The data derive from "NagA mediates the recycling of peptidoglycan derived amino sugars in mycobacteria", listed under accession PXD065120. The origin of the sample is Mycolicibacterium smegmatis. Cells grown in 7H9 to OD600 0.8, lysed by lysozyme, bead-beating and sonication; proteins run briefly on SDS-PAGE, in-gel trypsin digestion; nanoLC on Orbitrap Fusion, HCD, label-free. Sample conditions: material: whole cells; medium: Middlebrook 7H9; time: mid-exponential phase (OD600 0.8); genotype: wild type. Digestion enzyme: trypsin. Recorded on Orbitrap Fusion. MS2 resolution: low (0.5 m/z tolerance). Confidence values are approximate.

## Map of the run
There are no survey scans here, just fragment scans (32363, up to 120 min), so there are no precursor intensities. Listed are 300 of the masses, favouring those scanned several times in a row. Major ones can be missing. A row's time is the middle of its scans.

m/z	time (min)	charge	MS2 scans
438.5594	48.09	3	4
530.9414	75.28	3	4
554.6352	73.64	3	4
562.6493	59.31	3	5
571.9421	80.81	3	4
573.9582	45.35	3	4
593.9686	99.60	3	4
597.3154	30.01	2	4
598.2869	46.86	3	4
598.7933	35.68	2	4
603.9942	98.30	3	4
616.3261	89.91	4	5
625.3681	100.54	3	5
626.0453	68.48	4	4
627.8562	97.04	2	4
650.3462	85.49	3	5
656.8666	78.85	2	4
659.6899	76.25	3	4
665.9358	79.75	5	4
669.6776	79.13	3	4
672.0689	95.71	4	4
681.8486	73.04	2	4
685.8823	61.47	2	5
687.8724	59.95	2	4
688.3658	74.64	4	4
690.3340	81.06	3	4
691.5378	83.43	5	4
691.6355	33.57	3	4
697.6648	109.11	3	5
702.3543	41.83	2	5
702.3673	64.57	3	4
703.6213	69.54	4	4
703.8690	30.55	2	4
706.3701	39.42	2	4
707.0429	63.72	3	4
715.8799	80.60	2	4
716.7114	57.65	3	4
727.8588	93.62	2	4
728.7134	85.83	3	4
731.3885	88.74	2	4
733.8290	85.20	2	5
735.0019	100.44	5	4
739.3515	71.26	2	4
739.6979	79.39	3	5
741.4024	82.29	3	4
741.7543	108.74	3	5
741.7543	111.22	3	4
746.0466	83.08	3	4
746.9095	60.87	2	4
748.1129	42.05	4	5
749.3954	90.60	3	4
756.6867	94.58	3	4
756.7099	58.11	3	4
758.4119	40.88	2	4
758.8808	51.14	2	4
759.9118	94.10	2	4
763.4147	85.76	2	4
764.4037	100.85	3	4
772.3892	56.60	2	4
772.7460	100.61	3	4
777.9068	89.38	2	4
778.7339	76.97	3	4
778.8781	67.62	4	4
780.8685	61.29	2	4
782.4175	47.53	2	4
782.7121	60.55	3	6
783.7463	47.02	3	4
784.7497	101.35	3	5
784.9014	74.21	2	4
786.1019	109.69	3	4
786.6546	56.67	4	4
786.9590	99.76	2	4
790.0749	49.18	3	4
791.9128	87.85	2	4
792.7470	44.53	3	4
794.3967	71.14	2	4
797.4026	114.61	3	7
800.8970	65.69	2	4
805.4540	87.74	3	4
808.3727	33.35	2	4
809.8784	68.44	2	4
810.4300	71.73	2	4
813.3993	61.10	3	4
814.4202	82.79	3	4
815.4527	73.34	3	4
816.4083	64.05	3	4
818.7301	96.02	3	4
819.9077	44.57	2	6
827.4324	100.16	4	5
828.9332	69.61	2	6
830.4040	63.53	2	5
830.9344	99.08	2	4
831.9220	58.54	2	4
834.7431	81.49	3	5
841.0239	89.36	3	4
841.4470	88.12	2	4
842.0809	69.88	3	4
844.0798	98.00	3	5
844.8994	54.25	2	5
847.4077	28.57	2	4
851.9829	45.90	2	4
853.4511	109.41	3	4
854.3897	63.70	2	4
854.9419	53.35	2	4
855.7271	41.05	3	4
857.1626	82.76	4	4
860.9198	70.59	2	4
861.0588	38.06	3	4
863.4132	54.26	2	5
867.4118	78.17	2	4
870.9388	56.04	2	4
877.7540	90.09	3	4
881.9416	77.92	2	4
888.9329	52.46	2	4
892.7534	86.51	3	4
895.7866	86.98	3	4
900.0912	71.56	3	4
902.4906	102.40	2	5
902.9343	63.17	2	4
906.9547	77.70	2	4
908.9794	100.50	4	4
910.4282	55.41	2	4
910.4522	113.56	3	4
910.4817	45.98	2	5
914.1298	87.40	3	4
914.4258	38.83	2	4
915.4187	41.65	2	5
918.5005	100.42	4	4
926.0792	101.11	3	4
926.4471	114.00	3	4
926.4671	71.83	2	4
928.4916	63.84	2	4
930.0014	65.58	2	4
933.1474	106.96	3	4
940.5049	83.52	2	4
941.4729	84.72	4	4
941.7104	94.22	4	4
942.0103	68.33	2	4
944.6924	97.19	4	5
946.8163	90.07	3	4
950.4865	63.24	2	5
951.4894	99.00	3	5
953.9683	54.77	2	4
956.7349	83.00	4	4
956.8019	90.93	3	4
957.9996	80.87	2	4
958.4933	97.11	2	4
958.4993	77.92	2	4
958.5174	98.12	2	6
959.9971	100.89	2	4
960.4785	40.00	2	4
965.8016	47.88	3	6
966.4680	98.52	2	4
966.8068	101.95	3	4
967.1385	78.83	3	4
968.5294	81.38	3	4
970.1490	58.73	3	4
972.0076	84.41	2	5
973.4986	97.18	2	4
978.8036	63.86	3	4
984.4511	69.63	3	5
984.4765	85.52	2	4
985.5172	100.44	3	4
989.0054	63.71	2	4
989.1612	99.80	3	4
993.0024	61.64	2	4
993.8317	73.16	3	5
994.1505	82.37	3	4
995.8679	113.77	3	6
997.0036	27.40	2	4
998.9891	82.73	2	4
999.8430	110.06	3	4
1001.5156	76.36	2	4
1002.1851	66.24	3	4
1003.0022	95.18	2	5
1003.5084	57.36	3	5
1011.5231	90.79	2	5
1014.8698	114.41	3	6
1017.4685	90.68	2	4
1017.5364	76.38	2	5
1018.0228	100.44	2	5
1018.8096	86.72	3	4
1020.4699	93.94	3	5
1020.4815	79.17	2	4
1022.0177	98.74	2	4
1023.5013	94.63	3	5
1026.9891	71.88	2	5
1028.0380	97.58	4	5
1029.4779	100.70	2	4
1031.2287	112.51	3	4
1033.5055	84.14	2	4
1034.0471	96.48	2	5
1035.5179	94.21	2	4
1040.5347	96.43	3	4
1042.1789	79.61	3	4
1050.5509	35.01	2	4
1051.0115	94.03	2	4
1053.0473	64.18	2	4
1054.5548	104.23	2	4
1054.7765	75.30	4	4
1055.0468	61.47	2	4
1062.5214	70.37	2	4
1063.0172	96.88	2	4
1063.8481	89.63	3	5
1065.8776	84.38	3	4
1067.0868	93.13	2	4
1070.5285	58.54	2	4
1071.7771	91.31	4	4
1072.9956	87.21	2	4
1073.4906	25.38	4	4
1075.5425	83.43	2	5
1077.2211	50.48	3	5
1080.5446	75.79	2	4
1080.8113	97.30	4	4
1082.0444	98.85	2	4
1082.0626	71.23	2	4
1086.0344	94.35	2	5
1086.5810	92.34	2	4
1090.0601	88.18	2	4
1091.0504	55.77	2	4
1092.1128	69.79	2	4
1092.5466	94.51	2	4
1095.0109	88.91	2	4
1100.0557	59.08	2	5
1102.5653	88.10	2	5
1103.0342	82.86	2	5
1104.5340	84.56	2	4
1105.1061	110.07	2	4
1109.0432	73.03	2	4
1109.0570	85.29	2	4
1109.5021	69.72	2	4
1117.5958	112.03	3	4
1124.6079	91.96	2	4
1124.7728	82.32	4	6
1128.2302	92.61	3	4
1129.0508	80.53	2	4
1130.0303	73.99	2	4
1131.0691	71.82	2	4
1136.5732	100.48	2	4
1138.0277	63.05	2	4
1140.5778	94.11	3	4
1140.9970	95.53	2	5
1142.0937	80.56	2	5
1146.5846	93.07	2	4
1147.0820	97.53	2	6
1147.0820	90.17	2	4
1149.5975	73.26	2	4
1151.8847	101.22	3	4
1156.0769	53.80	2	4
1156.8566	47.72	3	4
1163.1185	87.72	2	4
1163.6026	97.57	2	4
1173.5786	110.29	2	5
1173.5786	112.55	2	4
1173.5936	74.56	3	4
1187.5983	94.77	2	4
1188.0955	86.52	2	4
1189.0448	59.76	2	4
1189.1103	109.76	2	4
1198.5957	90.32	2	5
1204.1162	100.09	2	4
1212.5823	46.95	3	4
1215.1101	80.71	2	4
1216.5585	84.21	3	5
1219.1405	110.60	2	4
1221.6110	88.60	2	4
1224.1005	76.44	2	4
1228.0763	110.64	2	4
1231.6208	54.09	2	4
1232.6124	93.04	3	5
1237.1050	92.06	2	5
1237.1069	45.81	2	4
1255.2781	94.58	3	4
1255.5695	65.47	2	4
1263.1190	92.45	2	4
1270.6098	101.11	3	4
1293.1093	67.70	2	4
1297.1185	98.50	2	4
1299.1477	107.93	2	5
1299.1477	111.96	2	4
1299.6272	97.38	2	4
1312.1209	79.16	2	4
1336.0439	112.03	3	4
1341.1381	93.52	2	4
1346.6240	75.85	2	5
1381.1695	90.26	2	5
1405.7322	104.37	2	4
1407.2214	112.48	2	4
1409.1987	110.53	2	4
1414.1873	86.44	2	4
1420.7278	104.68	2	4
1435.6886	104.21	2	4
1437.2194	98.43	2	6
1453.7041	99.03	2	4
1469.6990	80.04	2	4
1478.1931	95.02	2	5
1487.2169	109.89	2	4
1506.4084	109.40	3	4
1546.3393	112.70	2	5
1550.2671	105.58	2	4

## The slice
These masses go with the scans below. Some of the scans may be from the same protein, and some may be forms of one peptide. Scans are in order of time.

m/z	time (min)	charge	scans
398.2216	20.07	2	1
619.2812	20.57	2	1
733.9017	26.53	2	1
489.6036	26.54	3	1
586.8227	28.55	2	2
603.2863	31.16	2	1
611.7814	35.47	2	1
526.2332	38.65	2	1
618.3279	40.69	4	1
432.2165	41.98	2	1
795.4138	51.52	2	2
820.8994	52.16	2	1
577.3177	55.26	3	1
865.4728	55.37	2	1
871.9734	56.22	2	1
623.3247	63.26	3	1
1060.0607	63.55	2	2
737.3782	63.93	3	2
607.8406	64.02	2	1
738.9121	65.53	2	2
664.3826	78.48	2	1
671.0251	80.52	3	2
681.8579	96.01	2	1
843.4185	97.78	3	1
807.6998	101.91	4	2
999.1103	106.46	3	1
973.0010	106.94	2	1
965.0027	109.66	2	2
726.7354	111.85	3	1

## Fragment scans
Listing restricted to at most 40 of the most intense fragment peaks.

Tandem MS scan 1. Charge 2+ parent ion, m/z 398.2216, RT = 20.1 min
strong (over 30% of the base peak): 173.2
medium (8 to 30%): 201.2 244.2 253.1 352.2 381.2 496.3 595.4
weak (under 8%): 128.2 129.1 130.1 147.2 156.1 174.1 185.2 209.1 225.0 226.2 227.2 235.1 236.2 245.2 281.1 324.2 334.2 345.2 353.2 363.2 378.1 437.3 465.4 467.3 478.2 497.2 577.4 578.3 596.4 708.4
Match: SLVDHPK
Assignment confidence: secure, 99%
Source protein: Fructose-bisphosphate aldolase class 1 (MSMEG_3507, A0QY23)
Peaks accounted for: 173.2 -> a2; 244.2 -> y2; 595.4 -> y5; 201.2 -> b2; 496.3 -> y4; 381.2 -> y3; 226.2 -> y2-18; 363.2 -> y3-18; 596.4 -> y5 M+1; 147.2 -> y1; 577.4 -> y5-18; 497.2 -> y4 M+1

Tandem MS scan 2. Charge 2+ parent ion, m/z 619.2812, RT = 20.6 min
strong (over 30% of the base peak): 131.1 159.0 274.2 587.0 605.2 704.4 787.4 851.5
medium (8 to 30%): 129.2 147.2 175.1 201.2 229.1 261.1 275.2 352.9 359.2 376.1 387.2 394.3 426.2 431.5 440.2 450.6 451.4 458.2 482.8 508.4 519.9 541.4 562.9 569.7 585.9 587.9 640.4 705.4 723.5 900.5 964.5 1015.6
Match: SADLM[+15.9949]VM[+15.9949]SSHK
Assignment confidence: secure, 99%
Source protein: NifS-like class-V aminotransferase, probable cysteine desulfurase (MSMEI_1207, I7FFP2)
Peaks accounted for: 274.2 -> b3; 131.1 -> a2; 159.0 -> b2; 605.2 -> y5; 704.4 -> y6; 851.5 -> y7; 458.2 -> y4; 482.8 -> y8^2; 147.2 -> y1; 359.2 -> a4; 964.5 -> y8; 352.9 -> y6^2; 705.4 -> y6 M+1; 129.2 -> y1-18; 387.2 -> b4; 440.2 -> y4-18; 426.2 -> y7^2

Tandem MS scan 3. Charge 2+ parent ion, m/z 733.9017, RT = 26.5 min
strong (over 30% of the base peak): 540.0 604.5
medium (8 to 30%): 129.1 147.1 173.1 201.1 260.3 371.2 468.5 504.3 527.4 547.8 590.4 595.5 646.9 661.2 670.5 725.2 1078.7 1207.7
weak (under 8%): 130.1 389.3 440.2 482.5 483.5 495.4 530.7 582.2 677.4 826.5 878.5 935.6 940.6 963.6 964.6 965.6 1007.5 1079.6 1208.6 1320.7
Match: ISLGRPTTHDEIK
Assignment confidence: secure, 99%
Source protein: NifS-like class-V aminotransferase, probable cysteine desulfurase (MSMEI_1207, I7FFP2)
Peaks accounted for: 604.5 -> b11^2; 540.0 -> b10^2 or y9-18^2; 1078.7 -> b10; 260.3 -> y2; 504.3 -> y4; 147.1 -> y1; 371.2 -> b4; 1207.7 -> b11; 661.2 -> b12^2; 595.5 -> b11-18^2; 201.1 -> b2; 527.4 -> b5; 129.1 -> y1-18; 173.1 -> a2; 940.6 -> y8; 963.6 -> b9; 1208.6 -> b11 M+1; 1320.7 -> b12; 482.5 -> b9^2; 389.3 -> y3; 677.4 -> y12^2; 935.6 -> a9; 826.5 -> b8; 964.6 -> b9 M+1

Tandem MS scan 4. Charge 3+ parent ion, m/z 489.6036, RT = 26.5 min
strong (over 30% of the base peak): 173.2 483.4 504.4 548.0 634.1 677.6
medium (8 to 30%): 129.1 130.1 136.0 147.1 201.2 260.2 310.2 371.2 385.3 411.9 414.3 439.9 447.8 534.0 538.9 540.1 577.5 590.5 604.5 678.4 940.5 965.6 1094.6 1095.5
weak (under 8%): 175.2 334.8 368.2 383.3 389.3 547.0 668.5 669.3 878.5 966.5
The same neutral mass as scan 3, at another charge and at about the same time. The peaks in common include scan 3's b4, b11^2, y1, y2, y3, y4, y8 and y12^2.
Match: ISLGRPTTHDEIK
Assignment confidence: secure, 99%
Source protein: NifS-like class-V aminotransferase, probable cysteine desulfurase (MSMEI_1207, I7FFP2)
Peaks accounted for: 677.6 -> y12^2; 504.4 -> y4; 173.2 -> a2; 634.1 -> y11^2; 260.2 -> y2; 147.1 -> y1; 129.1 -> y1-18; 201.2 -> b2; 604.5 -> b11^2; 577.5 -> y10^2; 371.2 -> b4; 385.3 -> y10^3; 940.5 -> y8; 668.5 -> y12-18^2; 389.3 -> y3

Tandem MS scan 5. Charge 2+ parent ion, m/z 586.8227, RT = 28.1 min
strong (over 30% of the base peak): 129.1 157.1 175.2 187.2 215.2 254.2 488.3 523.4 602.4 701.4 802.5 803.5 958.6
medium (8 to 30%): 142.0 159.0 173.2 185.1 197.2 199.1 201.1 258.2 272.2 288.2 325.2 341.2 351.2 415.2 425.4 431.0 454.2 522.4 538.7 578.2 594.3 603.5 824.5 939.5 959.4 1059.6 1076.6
Match: LTGVTVNGGGAAR
Assignment confidence: secure, 99%
Source protein: NifS-like class-V aminotransferase, probable cysteine desulfurase (MSMEI_1207, I7FFP2)
Peaks accounted for: 602.4 -> y7; 802.5 -> y9; 254.2 -> b3-18; 958.6 -> y11; 701.4 -> y8; 488.3 -> y6; 187.2 -> a2; 803.5 -> y9 M+1; 215.2 -> b2; 175.2 -> y1; 157.1 -> y1-18; 272.2 -> b3; 1059.6 -> y12; 603.5 -> y7 M+1; 959.4 -> y11 M+1; 351.2 -> y8^2; 197.2 -> b2-18

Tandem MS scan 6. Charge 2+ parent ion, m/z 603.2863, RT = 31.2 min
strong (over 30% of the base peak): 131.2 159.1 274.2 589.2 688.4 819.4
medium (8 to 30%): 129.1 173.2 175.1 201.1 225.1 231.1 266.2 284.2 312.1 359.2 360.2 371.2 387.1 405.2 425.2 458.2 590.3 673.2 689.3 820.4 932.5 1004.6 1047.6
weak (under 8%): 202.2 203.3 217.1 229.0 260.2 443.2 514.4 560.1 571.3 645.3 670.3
Compared with scan 2, the neutral mass is about 31.99 Da lighter. Shared peaks include scan 2's b2, b3, b4 and y4. Moved by the same mass: scan 2's y7 to 819.4, y8 to 932.5.
Match: SADLMVMSSHK
Assignment confidence: secure, 99%
Source protein: NifS-like class-V aminotransferase, probable cysteine desulfurase (MSMEI_1207, I7FFP2)
Peaks accounted for: 274.2 -> b3; 819.4 -> y7; 688.4 -> y6; 131.2 -> a2; 159.1 -> b2; 589.2 -> y5; 458.2 -> y4; 387.1 -> b4; 359.2 -> a4; 284.2 -> y2; 689.3 -> y6 M+1; 1047.6 -> y9; 820.4 -> y7 M+1; 932.5 -> y8; 129.1 -> y1-18; 371.2 -> y3; 590.3 -> y5 M+1; 266.2 -> y2-18; 670.3 -> y6-18; 560.1 -> y10^2; 571.3 -> y5-18

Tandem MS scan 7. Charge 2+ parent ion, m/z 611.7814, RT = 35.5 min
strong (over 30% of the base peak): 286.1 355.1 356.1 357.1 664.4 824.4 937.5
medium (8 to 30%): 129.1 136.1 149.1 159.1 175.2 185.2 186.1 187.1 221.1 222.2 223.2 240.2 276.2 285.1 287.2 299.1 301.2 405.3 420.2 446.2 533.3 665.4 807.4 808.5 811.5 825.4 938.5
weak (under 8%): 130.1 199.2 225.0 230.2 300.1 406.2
Match: ADVIC[+57.0215]MQETR
Assignment confidence: secure, 99%
Source protein: Exodeoxyribonuclease III Xth (MSMEI_1617, I7G647)
Peaks accounted for: 824.4 -> y6; 286.1 -> b3; 937.5 -> y7; 664.4 -> y5; 175.2 -> y1; 187.1 -> b2; 825.4 -> y6 M+1; 533.3 -> y4; 276.2 -> y2; 807.4 -> y6-17; 159.1 -> a2; 938.5 -> y7 M+1; 808.5 -> y6-17 M+1; 405.3 -> y3; 665.4 -> y5 M+1

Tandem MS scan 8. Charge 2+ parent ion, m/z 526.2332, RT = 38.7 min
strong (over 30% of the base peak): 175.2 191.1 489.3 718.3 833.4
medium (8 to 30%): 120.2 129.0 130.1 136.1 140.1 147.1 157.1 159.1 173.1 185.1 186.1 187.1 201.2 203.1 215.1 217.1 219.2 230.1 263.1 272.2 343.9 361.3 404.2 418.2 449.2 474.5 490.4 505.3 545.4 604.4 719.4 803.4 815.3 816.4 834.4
Match: AFDNDAGWR
Assignment confidence: secure, 99%
Source protein: Exodeoxyribonuclease III Xth (MSMEI_1617, I7G647)
Peaks accounted for: 833.4 -> y7; 191.1 -> a2; 489.3 -> y4; 175.2 -> y1; 718.3 -> y6; 120.2 -> immonium F; 418.2 -> y3; 159.1 -> immonium W; 604.4 -> y5; 219.2 -> b2; 361.3 -> y2; 834.4 -> y7 M+1; 201.2 -> b2-18; 816.4 -> y7-17; 157.1 -> y1-18; 719.4 -> y6 M+1; 490.4 -> y4 M+1

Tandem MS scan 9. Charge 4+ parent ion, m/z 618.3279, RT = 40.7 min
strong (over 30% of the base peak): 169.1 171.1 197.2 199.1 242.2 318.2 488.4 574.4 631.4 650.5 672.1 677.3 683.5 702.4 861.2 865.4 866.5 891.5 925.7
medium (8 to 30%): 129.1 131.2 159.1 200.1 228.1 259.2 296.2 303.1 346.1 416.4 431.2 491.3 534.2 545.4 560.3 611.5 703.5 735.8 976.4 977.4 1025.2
Match: ILPVVVESYGAHANAASTHHIAGR
Assignment confidence: probable, 90%
Source protein: NifS-like class-V aminotransferase, probable cysteine desulfurase (MSMEI_1207, I7FFP2)
Peaks accounted for: 925.7 -> y18^2; 199.1 -> a2; 683.5 -> y20^3; 650.5 -> y19^3; 861.2 -> y17^2; 574.4 -> y17^3; 672.1 -> y13^2; 296.2 -> a3; 545.4 -> y16^3; 735.8 -> y15^2; 303.1 -> y3; 346.1 -> y6^2; 416.4 -> y4; 491.3 -> y15^3

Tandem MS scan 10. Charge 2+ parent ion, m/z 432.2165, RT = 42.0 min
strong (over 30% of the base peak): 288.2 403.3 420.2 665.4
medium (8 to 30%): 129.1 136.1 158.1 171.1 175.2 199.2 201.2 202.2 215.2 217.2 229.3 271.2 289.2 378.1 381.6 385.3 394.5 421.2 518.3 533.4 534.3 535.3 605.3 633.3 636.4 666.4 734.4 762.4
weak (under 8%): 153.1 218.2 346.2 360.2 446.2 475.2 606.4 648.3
Match: TPFDDIR
Assignment confidence: secure, 99%
Source protein: Exodeoxyribonuclease III Xth (MSMEI_1617, I7G647)
Peaks accounted for: 288.2 -> y2; 665.4 -> y5; 403.3 -> y3; 175.2 -> y1; 518.3 -> y4; 171.1 -> a2; 762.4 -> y6; 666.4 -> y5 M+1; 199.2 -> b2; 385.3 -> y3-18; 271.2 -> y2-17; 346.2 -> b3; 648.3 -> y5-17

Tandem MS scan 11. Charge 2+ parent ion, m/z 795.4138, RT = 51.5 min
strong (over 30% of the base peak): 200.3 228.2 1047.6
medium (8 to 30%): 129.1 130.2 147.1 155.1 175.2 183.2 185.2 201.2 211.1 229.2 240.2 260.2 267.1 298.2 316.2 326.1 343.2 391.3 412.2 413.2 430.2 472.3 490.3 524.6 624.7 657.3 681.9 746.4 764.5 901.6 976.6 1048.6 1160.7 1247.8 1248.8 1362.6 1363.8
Match: NLDSLADDQKVMLK
Assignment confidence: secure, 99%
Source protein: Fructose-bisphosphate aldolase class 1 (MSMEG_3507, A0QY23)
Peaks accounted for: 200.3 -> a2; 228.2 -> b2; 1047.6 -> y9; 430.2 -> b4; 147.1 -> y1; 129.1 -> y1-18; 391.3 -> y3; 343.2 -> b3; 1048.6 -> y9 M+1; 412.2 -> b4-18; 976.6 -> y8; 326.1 -> b3-17; 490.3 -> y4; 211.1 -> b2-17; 681.9 -> y12^2; 1247.8 -> y11; 1160.7 -> y10; 472.3 -> y4-18; 260.2 -> y2; 624.7 -> y11^2; 524.6 -> y9^2; 1248.8 -> y11 M+1; 1362.6 -> y12; 746.4 -> y6

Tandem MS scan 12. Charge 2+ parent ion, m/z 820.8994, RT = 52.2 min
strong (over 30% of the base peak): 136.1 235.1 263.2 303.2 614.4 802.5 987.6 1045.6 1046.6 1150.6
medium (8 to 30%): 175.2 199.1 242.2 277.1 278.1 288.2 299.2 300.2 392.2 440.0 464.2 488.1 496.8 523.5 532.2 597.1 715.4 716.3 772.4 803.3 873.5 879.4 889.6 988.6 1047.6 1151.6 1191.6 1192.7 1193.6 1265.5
Match: VYLDYNASTPVDQR
Assignment confidence: secure, 99%
Source protein: NifS-like class-V aminotransferase, probable cysteine desulfurase (MSMEI_1207, I7FFP2)
Peaks accounted for: 303.2 -> y2; 235.1 -> a2; 136.1 -> immonium Y; 614.4 -> y5; 802.5 -> y7; 263.2 -> b2; 1150.6 -> y10; 987.6 -> y9; 175.2 -> y1; 1265.5 -> y11; 715.4 -> y6; 873.5 -> y8; 988.6 -> y9 M+1; 1151.6 -> y10 M+1; 803.3 -> y7 M+1

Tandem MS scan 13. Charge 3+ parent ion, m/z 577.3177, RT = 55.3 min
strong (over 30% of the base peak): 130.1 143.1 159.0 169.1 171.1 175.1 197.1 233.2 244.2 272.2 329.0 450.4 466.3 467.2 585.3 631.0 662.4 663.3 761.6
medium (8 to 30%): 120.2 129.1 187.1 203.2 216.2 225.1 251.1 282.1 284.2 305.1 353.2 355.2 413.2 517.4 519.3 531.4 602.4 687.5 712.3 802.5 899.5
Match: HSQIPVIADIHFQPK
Assignment confidence: secure, 99%
Source protein: 4-hydroxy-3-methylbut-2-en-1-yl diphosphate synthase (flavodoxin) (ispG, I7G6W8)
Peaks accounted for: 466.3 -> b4; 244.2 -> y2; 662.4 -> b6; 467.2 -> b4 M+1; 329.0 -> y5^2; 197.1 -> a2; 129.1 -> y1-18; 282.1 -> b5^2; 355.2 -> y3-17; 225.1 -> b2; 353.2 -> b3; 120.2 -> immonium F; 519.3 -> y4

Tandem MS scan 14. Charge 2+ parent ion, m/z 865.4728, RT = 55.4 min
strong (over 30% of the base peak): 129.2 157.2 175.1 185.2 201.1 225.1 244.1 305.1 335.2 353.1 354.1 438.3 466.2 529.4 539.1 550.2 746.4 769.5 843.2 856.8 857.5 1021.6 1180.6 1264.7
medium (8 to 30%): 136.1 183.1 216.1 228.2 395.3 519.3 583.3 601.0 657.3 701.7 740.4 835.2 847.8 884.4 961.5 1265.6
Same neutral mass as scan 13, in a different charge state and at about the same time. Shared peaks include scan 13's b2, b3, b4, y2 and y4.
Match: HSQIPVIADIHFQPK
Assignment confidence: secure, 99%
Source protein: 4-hydroxy-3-methylbut-2-en-1-yl diphosphate synthase (flavodoxin) (ispG, I7G6W8)
Peaks accounted for: 466.2 -> b4; 856.8 -> precursor-18^2; 353.1 -> b3; 225.1 -> b2; 1264.7 -> y11; 438.3 -> a4; 335.2 -> b3-18; 129.2 -> y1-18; 244.1 -> y2; 769.5 -> y6; 884.4 -> y7; 1265.6 -> y11 M+1; 519.3 -> y4; 961.5 -> b9

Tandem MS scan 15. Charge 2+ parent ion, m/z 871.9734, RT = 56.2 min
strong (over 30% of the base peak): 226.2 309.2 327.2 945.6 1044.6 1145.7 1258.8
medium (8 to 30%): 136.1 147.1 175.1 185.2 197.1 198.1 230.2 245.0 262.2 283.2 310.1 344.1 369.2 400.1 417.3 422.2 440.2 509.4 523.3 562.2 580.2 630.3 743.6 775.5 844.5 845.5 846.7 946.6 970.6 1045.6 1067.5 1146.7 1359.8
Match: ASPQTLTVTTINVNGAR
Assignment confidence: secure, 99%
Source protein: Exodeoxyribonuclease III Xth (MSMEI_1617, I7G647)
Peaks accounted for: 1145.7 -> y11; 945.6 -> y9; 1044.6 -> y10; 1258.8 -> y12; 630.3 -> y6 or y12^2; 946.6 -> y9 M+1; 743.6 -> y7; 844.5 -> y8; 1045.6 -> y10 M+1; 175.1 -> y1; 1146.7 -> y11 M+1; 580.2 -> b6-18; 1359.8 -> y13; 417.3 -> y4

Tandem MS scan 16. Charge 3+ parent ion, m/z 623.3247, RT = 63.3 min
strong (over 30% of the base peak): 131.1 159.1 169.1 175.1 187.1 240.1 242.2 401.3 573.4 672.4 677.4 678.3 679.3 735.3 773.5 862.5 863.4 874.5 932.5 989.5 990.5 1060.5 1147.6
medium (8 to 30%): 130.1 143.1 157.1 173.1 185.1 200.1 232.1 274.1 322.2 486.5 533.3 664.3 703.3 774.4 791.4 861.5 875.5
Match: IWAHGNIAAAQAMASSLR
Assignment confidence: probable, 90%
Source protein: Mycothiol acetyltransferase (mshD, A4ZHT6)
Peaks accounted for: 159.1 -> immonium W; 175.1 -> y1; 863.4 -> y8 or b8; 735.3 -> y7; 664.3 -> y6; 274.1 -> b5-18^2; 533.3 -> y5; 232.1 -> y4^2; 157.1 -> y1-18

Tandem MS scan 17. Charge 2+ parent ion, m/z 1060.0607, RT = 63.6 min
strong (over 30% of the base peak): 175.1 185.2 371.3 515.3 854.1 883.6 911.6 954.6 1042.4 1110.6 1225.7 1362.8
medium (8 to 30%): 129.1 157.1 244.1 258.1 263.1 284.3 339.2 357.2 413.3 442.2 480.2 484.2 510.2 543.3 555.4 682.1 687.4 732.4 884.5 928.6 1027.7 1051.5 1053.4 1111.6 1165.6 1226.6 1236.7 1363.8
Match: ALIDAATTHDGVAPVGDQVLR
Assignment confidence: secure, 99%
Source protein: Mycothiol acetyltransferase (mshD, A4ZHT6)
Peaks accounted for: 883.6 -> y8; 954.6 -> y9; 1110.6 -> y11; 515.3 -> y4; 175.1 -> y1; 1225.7 -> y12; 185.2 -> b2; 1362.8 -> y13; 911.6 -> y18^2; 854.1 -> y17^2; 1226.6 -> y12 M+1; 682.1 -> y13^2; 1111.6 -> y11 M+1; 484.2 -> b5; 157.1 -> y1-18 or a2; 1236.7 -> b13; 687.4 -> y6; 555.4 -> b6; 1363.8 -> y13 M+1; 884.5 -> y8 M+1; 1165.6 -> b12; 732.4 -> y14^2; 413.3 -> b4

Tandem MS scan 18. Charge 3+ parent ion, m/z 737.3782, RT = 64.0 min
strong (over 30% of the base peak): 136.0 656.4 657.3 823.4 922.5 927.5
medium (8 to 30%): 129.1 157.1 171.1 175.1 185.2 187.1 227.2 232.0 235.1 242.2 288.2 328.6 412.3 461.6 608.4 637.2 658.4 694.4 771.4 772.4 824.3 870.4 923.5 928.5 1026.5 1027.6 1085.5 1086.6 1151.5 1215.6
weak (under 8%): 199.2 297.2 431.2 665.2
Match: IHDASLGEVYVVGVDPQAQGR
Assignment confidence: secure, 99%
Source protein: Mycothiol acetyltransferase (mshD, A4ZHT6)
Peaks accounted for: 656.4 -> y6; 136.0 -> immonium Y; 922.5 -> b9; 823.4 -> b8; 657.3 -> y6 M+1; 927.5 -> y9; 923.5 -> b9 M+1; 157.1 -> y1-18; 1026.5 -> y10; 928.5 -> y9 M+1; 1085.5 -> b10; 771.4 -> y7; 328.6 -> y6^2; 824.3 -> b8 M+1; 1086.6 -> b10 M+1; 870.4 -> y8; 175.1 -> y1; 1027.6 -> y10 M+1; 412.3 -> b8^2; 772.4 -> y7 M+1; 637.2 -> b6; 232.0 -> y2; 694.4 -> b7 or y13^2; 431.2 -> y4

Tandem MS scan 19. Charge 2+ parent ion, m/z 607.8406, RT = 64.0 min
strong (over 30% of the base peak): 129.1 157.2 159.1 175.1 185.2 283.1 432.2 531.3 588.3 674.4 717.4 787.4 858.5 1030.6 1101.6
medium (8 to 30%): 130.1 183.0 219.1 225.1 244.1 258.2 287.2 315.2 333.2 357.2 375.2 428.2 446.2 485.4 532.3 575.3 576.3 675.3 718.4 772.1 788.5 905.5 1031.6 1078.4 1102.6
Match: IAGDAIVEAVTR
Assignment confidence: secure, 99%
Source protein: NifS-like class-V aminotransferase, probable cysteine desulfurase (MSMEI_1207, I7FFP2)
Peaks accounted for: 1030.6 -> y10; 674.4 -> y6; 157.2 -> a2; 858.5 -> y8; 787.4 -> y7; 185.2 -> b2; 1101.6 -> y11; 175.1 -> y1; 1031.6 -> y10 M+1; 446.2 -> y4; 788.5 -> y7 M+1; 575.3 -> y5; 357.2 -> b4; 258.2 -> y2-18; 225.1 -> b3-17; 1102.6 -> y11 M+1; 375.2 -> y3; 675.3 -> y6 M+1; 428.2 -> b5

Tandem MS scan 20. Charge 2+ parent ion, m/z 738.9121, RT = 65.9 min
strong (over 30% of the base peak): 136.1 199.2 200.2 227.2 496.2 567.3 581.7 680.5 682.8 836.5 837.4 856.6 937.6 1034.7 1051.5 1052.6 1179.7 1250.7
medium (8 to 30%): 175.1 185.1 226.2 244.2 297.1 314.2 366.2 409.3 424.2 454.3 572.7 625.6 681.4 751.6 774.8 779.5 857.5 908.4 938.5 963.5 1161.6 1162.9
Match: LLAQNTGVIASFSR
Assignment confidence: secure, 99%
Source protein: Fructose-bisphosphate aldolase class 1 (MSMEG_3507, A0QY23)
Peaks accounted for: 937.6 -> y9; 1051.5 -> y10; 836.5 -> y8; 680.5 -> y6; 199.2 -> a2; 227.2 -> b2; 1250.7 -> y12; 567.3 -> y5; 837.4 -> y8 M+1; 496.2 -> y4; 1052.6 -> y10 M+1; 1179.7 -> y11; 682.8 -> y13^2; 244.2 -> y2-18; 779.5 -> y7; 409.3 -> y3 or b4-17; 1161.6 -> y11-18; 938.5 -> y9 M+1; 175.1 -> y1; 963.5 -> b10-18

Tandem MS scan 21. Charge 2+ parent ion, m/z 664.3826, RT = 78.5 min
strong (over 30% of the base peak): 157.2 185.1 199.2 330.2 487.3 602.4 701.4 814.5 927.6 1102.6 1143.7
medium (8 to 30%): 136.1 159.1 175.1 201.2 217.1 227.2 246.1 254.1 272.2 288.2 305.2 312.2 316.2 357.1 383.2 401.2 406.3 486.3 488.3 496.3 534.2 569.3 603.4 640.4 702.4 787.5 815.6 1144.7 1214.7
Match: LASELLVDLQAR
Assignment confidence: secure, 99%
Source protein: NifS-like class-V aminotransferase, probable cysteine desulfurase (MSMEI_1207, I7FFP2)
Peaks accounted for: 814.5 -> y7; 701.4 -> y6; 487.3 -> y4; 602.4 -> y5; 927.6 -> y8; 1143.7 -> y10; 185.1 -> b2; 157.2 -> a2; 815.6 -> y7 M+1; 401.2 -> b4; 175.1 -> y1; 702.4 -> y6 M+1; 383.2 -> b4-18; 496.3 -> b5-18; 603.4 -> y5 M+1; 1144.7 -> y10 M+1; 272.2 -> b3; 486.3 -> a5; 254.1 -> b3-18; 357.1 -> y3-17; 488.3 -> y4 M+1; 1214.7 -> y11; 246.1 -> y2

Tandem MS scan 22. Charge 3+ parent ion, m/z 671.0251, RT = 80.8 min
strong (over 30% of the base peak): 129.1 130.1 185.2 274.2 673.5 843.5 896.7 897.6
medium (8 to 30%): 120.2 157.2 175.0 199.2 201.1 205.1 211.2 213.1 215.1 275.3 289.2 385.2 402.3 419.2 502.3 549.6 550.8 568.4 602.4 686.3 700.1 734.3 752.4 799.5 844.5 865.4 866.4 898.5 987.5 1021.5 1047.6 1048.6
Match: GGTHNTPSLVGFGLAAELAAK
Assignment confidence: secure, 99%
Source protein: NifS-like class-V aminotransferase, probable cysteine desulfurase (MSMEI_1207, I7FFP2)
Peaks accounted for: 129.1 -> y1-18; 897.6 -> b19^2; 673.5 -> y7; 843.5 -> y9; 120.2 -> immonium F; 602.4 -> y6; 1047.6 -> y11; 385.2 -> y4-17; 844.5 -> y9 M+1; 568.4 -> b6; 289.2 -> y3; 865.4 -> b9; 1021.5 -> b11; 734.3 -> b8-18; 402.3 -> y4; 502.3 -> b11-18^2; 201.1 -> y2-17; 752.4 -> b8

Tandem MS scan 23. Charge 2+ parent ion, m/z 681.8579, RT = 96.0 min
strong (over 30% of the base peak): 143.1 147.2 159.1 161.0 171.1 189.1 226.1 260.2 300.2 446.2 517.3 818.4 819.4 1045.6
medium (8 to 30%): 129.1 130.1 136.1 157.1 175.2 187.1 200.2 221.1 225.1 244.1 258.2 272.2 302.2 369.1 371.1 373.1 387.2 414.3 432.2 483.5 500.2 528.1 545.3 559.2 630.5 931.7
Match: STENLGMLAWLK
Assignment confidence: secure, 99%
Source protein: Exodeoxyribonuclease III Xth (MSMEI_1617, I7G647)
Peaks accounted for: 818.4 -> y7; 171.1 -> b2-18; 300.2 -> b3-18; 446.2 -> y3; 260.2 -> y2; 517.3 -> y4; 159.1 -> immonium W; 147.2 -> y1; 189.1 -> b2; 1045.6 -> y9; 161.0 -> a2; 819.4 -> y7 M+1; 630.5 -> y5; 129.1 -> y1-18; 931.7 -> y8; 545.3 -> b5; 500.2 -> y4-17; 414.3 -> b4-18; 432.2 -> b4; 528.1 -> b5-17

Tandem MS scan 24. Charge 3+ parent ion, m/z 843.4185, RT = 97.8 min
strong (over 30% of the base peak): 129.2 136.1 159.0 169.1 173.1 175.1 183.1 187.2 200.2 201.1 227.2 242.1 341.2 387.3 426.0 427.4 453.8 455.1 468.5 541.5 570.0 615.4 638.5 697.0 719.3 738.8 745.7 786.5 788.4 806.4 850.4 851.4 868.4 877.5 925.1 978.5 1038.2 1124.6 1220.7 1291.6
Match: THDVNSTLQQIAELTASGC[+57.0215]DIVR
Assignment confidence: secure, 99%
Source protein: 4-hydroxy-3-methylbut-2-en-1-yl diphosphate synthase (flavodoxin) (ispG, I7G6W8)
Peaks accounted for: 978.5 -> y9; 175.1 -> y1; 850.4 -> b8-18; 868.4 -> b8; 227.2 -> b4^2; 719.3 -> y6 or b13^2; 806.4 -> y7; 1124.6 -> b10; 1220.7 -> y11; 387.3 -> y3; 877.5 -> y8; 1291.6 -> y12

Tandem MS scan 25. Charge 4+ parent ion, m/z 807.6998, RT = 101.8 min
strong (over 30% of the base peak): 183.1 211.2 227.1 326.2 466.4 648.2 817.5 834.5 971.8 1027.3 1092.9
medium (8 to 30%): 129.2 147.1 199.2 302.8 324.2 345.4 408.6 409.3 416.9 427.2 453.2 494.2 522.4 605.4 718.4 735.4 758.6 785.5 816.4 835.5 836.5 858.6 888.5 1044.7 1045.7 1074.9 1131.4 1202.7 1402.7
Match: QVLSHGLVPIIEPEVTISIADKAEAEDLLK
Assignment confidence: probable, 90%
Source protein: Fructose-bisphosphate aldolase class 1 (MSMEG_3507, A0QY23)
Peaks accounted for: 971.8 -> y18^2; 834.5 -> b8; 817.5 -> y7; 648.2 -> y18^3; 211.2 -> b2-17; 1092.9 -> y20^2; 466.4 -> b9^2; 718.4 -> b7-17; 409.3 -> y7^2; 835.5 -> b8 M+1; 129.2 -> y1-18; 888.5 -> y8; 1202.7 -> y11; 735.4 -> b7; 324.2 -> b3-17; 1044.7 -> b10; 1402.7 -> y13; 147.1 -> y1; 858.6 -> y16^2; 605.4 -> b6-17; 758.6 -> y14^2

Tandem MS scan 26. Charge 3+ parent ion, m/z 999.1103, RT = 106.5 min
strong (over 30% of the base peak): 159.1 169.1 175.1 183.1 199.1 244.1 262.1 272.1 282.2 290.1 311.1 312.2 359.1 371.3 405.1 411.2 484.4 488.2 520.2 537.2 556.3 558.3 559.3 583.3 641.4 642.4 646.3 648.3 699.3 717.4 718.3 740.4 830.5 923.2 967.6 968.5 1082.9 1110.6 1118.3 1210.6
Match: C[+57.0215]EDDQLAATFETAFADGWHLASAPSER
Assignment confidence: secure, 99%
Source protein: Exodeoxyribonuclease III Xth (MSMEI_1617, I7G647)
Peaks accounted for: 717.4 -> y7; 488.2 -> y4; 175.1 -> y1; 646.3 -> y6; 159.1 -> immonium W; 830.5 -> y8; 405.1 -> b3; 1118.3 -> y21^2; 520.2 -> b4; 290.1 -> b2; 1210.6 -> y11; 967.6 -> y9; 1082.9 -> y20^2; 923.2 -> y17^2; 648.3 -> b5; 262.1 -> a2; 559.3 -> y5; 718.3 -> y7 M+1; 699.3 -> y13^2; 272.1 -> b2-18; 968.5 -> y9 M+1

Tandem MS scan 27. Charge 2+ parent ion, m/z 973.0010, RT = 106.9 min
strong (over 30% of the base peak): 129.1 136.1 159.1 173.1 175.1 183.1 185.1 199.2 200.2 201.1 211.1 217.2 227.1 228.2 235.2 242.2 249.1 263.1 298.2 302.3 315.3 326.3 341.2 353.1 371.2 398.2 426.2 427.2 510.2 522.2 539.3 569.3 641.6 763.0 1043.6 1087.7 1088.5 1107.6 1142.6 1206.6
Match: TVPEAQIVETLIEEAM[+15.9949]R
Assignment confidence: probable, 90%
Source protein: 4-hydroxy-3-methylbut-2-en-1-yl diphosphate synthase (flavodoxin) (ispG, I7G6W8)
Peaks accounted for: 298.2 -> b3; 173.1 -> a2; 175.1 -> y1; 1107.6 -> y9; 201.1 -> b2; 1206.6 -> y10; 522.2 -> y4

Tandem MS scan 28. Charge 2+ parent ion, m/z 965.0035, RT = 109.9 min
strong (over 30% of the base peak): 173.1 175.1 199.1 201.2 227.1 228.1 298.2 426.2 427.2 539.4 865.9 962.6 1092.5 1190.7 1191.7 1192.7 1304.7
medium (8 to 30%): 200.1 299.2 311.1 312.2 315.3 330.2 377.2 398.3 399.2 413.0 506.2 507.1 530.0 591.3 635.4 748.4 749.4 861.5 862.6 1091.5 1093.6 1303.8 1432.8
Compared with scan 27, this peptide measures about 15.99 Da lighter. Shared peaks include scan 27's b2, b3 and y1. Moved by the same mass: scan 27's y4 to 506.2, y9 to 1091.5, y10 to 1190.7.
Match: TVPEAQIVETLIEEAMR
Assignment confidence: secure, 99%
Source protein: 4-hydroxy-3-methylbut-2-en-1-yl diphosphate synthase (flavodoxin) (ispG, I7G6W8)
Peaks accounted for: 298.2 -> b3; 173.1 -> a2; 201.2 -> b2; 175.1 -> y1; 1190.7 -> y10; 962.6 -> y8; 1091.5 -> y9; 399.2 -> a4; 635.4 -> y5; 861.5 -> y7; 1303.8 -> y11; 748.4 -> y6; 506.2 -> y4; 377.2 -> y3

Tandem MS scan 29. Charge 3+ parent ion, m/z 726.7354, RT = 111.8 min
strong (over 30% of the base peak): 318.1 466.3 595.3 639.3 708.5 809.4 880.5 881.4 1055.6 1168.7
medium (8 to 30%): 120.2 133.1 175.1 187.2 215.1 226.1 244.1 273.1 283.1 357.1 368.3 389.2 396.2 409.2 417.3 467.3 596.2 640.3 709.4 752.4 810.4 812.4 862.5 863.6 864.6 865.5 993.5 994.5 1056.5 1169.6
Match: unassigned

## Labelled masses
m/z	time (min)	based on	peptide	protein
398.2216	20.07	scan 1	SLVDHPK	Fructose-bisphosphate aldolase class 1 (A0QY23)
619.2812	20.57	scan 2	SADLM[+15.9949]VM[+15.9949]SSHK	NifS-like class-V aminotransferase, probable cysteine desulfurase (I7FFP2)
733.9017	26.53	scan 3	ISLGRPTTHDEIK	NifS-like class-V aminotransferase, probable cysteine desulfurase (I7FFP2)
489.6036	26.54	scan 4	ISLGRPTTHDEIK	NifS-like class-V aminotransferase, probable cysteine desulfurase (I7FFP2)
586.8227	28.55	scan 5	LTGVTVNGGGAAR	NifS-like class-V aminotransferase, probable cysteine desulfurase (I7FFP2)
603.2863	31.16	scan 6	SADLMVMSSHK	NifS-like class-V aminotransferase, probable cysteine desulfurase (I7FFP2)
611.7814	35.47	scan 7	ADVIC[+57.0215]MQETR	Exodeoxyribonuclease III Xth (I7G647)
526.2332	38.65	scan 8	AFDNDAGWR	Exodeoxyribonuclease III Xth (I7G647)
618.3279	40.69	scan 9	ILPVVVESYGAHANAASTHHIAGR	NifS-like class-V aminotransferase, probable cysteine desulfurase (I7FFP2)
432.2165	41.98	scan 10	TPFDDIR	Exodeoxyribonuclease III Xth (I7G647)
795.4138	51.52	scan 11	NLDSLADDQKVMLK	Fructose-bisphosphate aldolase class 1 (A0QY23)
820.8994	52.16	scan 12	VYLDYNASTPVDQR	NifS-like class-V aminotransferase, probable cysteine desulfurase (I7FFP2)
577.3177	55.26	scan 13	HSQIPVIADIHFQPK	ispG
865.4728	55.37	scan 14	HSQIPVIADIHFQPK	ispG
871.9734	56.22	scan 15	ASPQTLTVTTINVNGAR	Exodeoxyribonuclease III Xth (I7G647)
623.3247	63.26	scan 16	IWAHGNIAAAQAMASSLR	mshD
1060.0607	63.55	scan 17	ALIDAATTHDGVAPVGDQVLR	mshD
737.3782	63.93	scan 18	IHDASLGEVYVVGVDPQAQGR	mshD
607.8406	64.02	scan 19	IAGDAIVEAVTR	NifS-like class-V aminotransferase, probable cysteine desulfurase (I7FFP2)
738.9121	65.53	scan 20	LLAQNTGVIASFSR	Fructose-bisphosphate aldolase class 1 (A0QY23)
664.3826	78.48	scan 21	LASELLVDLQAR	NifS-like class-V aminotransferase, probable cysteine desulfurase (I7FFP2)
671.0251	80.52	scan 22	GGTHNTPSLVGFGLAAELAAK	NifS-like class-V aminotransferase, probable cysteine desulfurase (I7FFP2)
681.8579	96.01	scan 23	STENLGMLAWLK	Exodeoxyribonuclease III Xth (I7G647)
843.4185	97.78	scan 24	THDVNSTLQQIAELTASGC[+57.0215]DIVR	ispG
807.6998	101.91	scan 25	QVLSHGLVPIIEPEVTISIADKAEAEDLLK	Fructose-bisphosphate aldolase class 1 (A0QY23)
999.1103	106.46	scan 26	C[+57.0215]EDDQLAATFETAFADGWHLASAPSER	Exodeoxyribonuclease III Xth (I7G647)
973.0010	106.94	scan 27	TVPEAQIVETLIEEAM[+15.9949]R	ispG
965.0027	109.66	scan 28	TVPEAQIVETLIEEAMR	ispG
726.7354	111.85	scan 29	unassigned	-

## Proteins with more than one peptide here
- Scans 1, 11, 20 and 25: 4 peptides of Fructose-bisphosphate aldolase class 1 (MSMEG_3507, A0QY23). These scans cover residues 166-195, 201-214, 226-232 and 251-264 of its 297 residues.
- Scans 2, 3, 4, 5, 6, 9, 12, 19, 21 and 22: 8 peptides of NifS-like class-V aminotransferase, probable cysteine desulfurase (MSMEI_1207, I7FFP2). These scans cover residues 2-39, 190-200, 235-255, 267-291 and 350-374 of its 386 residues.
- Scans 7, 8, 10, 15, 23 and 26: 6 peptides of Exodeoxyribonuclease III Xth (MSMEI_1617, I7G647). These scans cover residues 2-18, 25-36, 40-76, 88-94 and 224-232 of its 273 residues.
- Scans 13, 14, 24, 27 and 28: 3 peptides of 4-hydroxy-3-methylbut-2-en-1-yl diphosphate synthase (flavodoxin) (ispG, I7G6W8). These scans cover residues 48-70, 88-102 and 349-365 of its 388 residues.
- Scans 16, 17 and 18: 3 peptides of Mycothiol acetyltransferase (mshD, A4ZHT6). These scans cover residues 20-40, 106-123 and 218-238 of its 295 residues.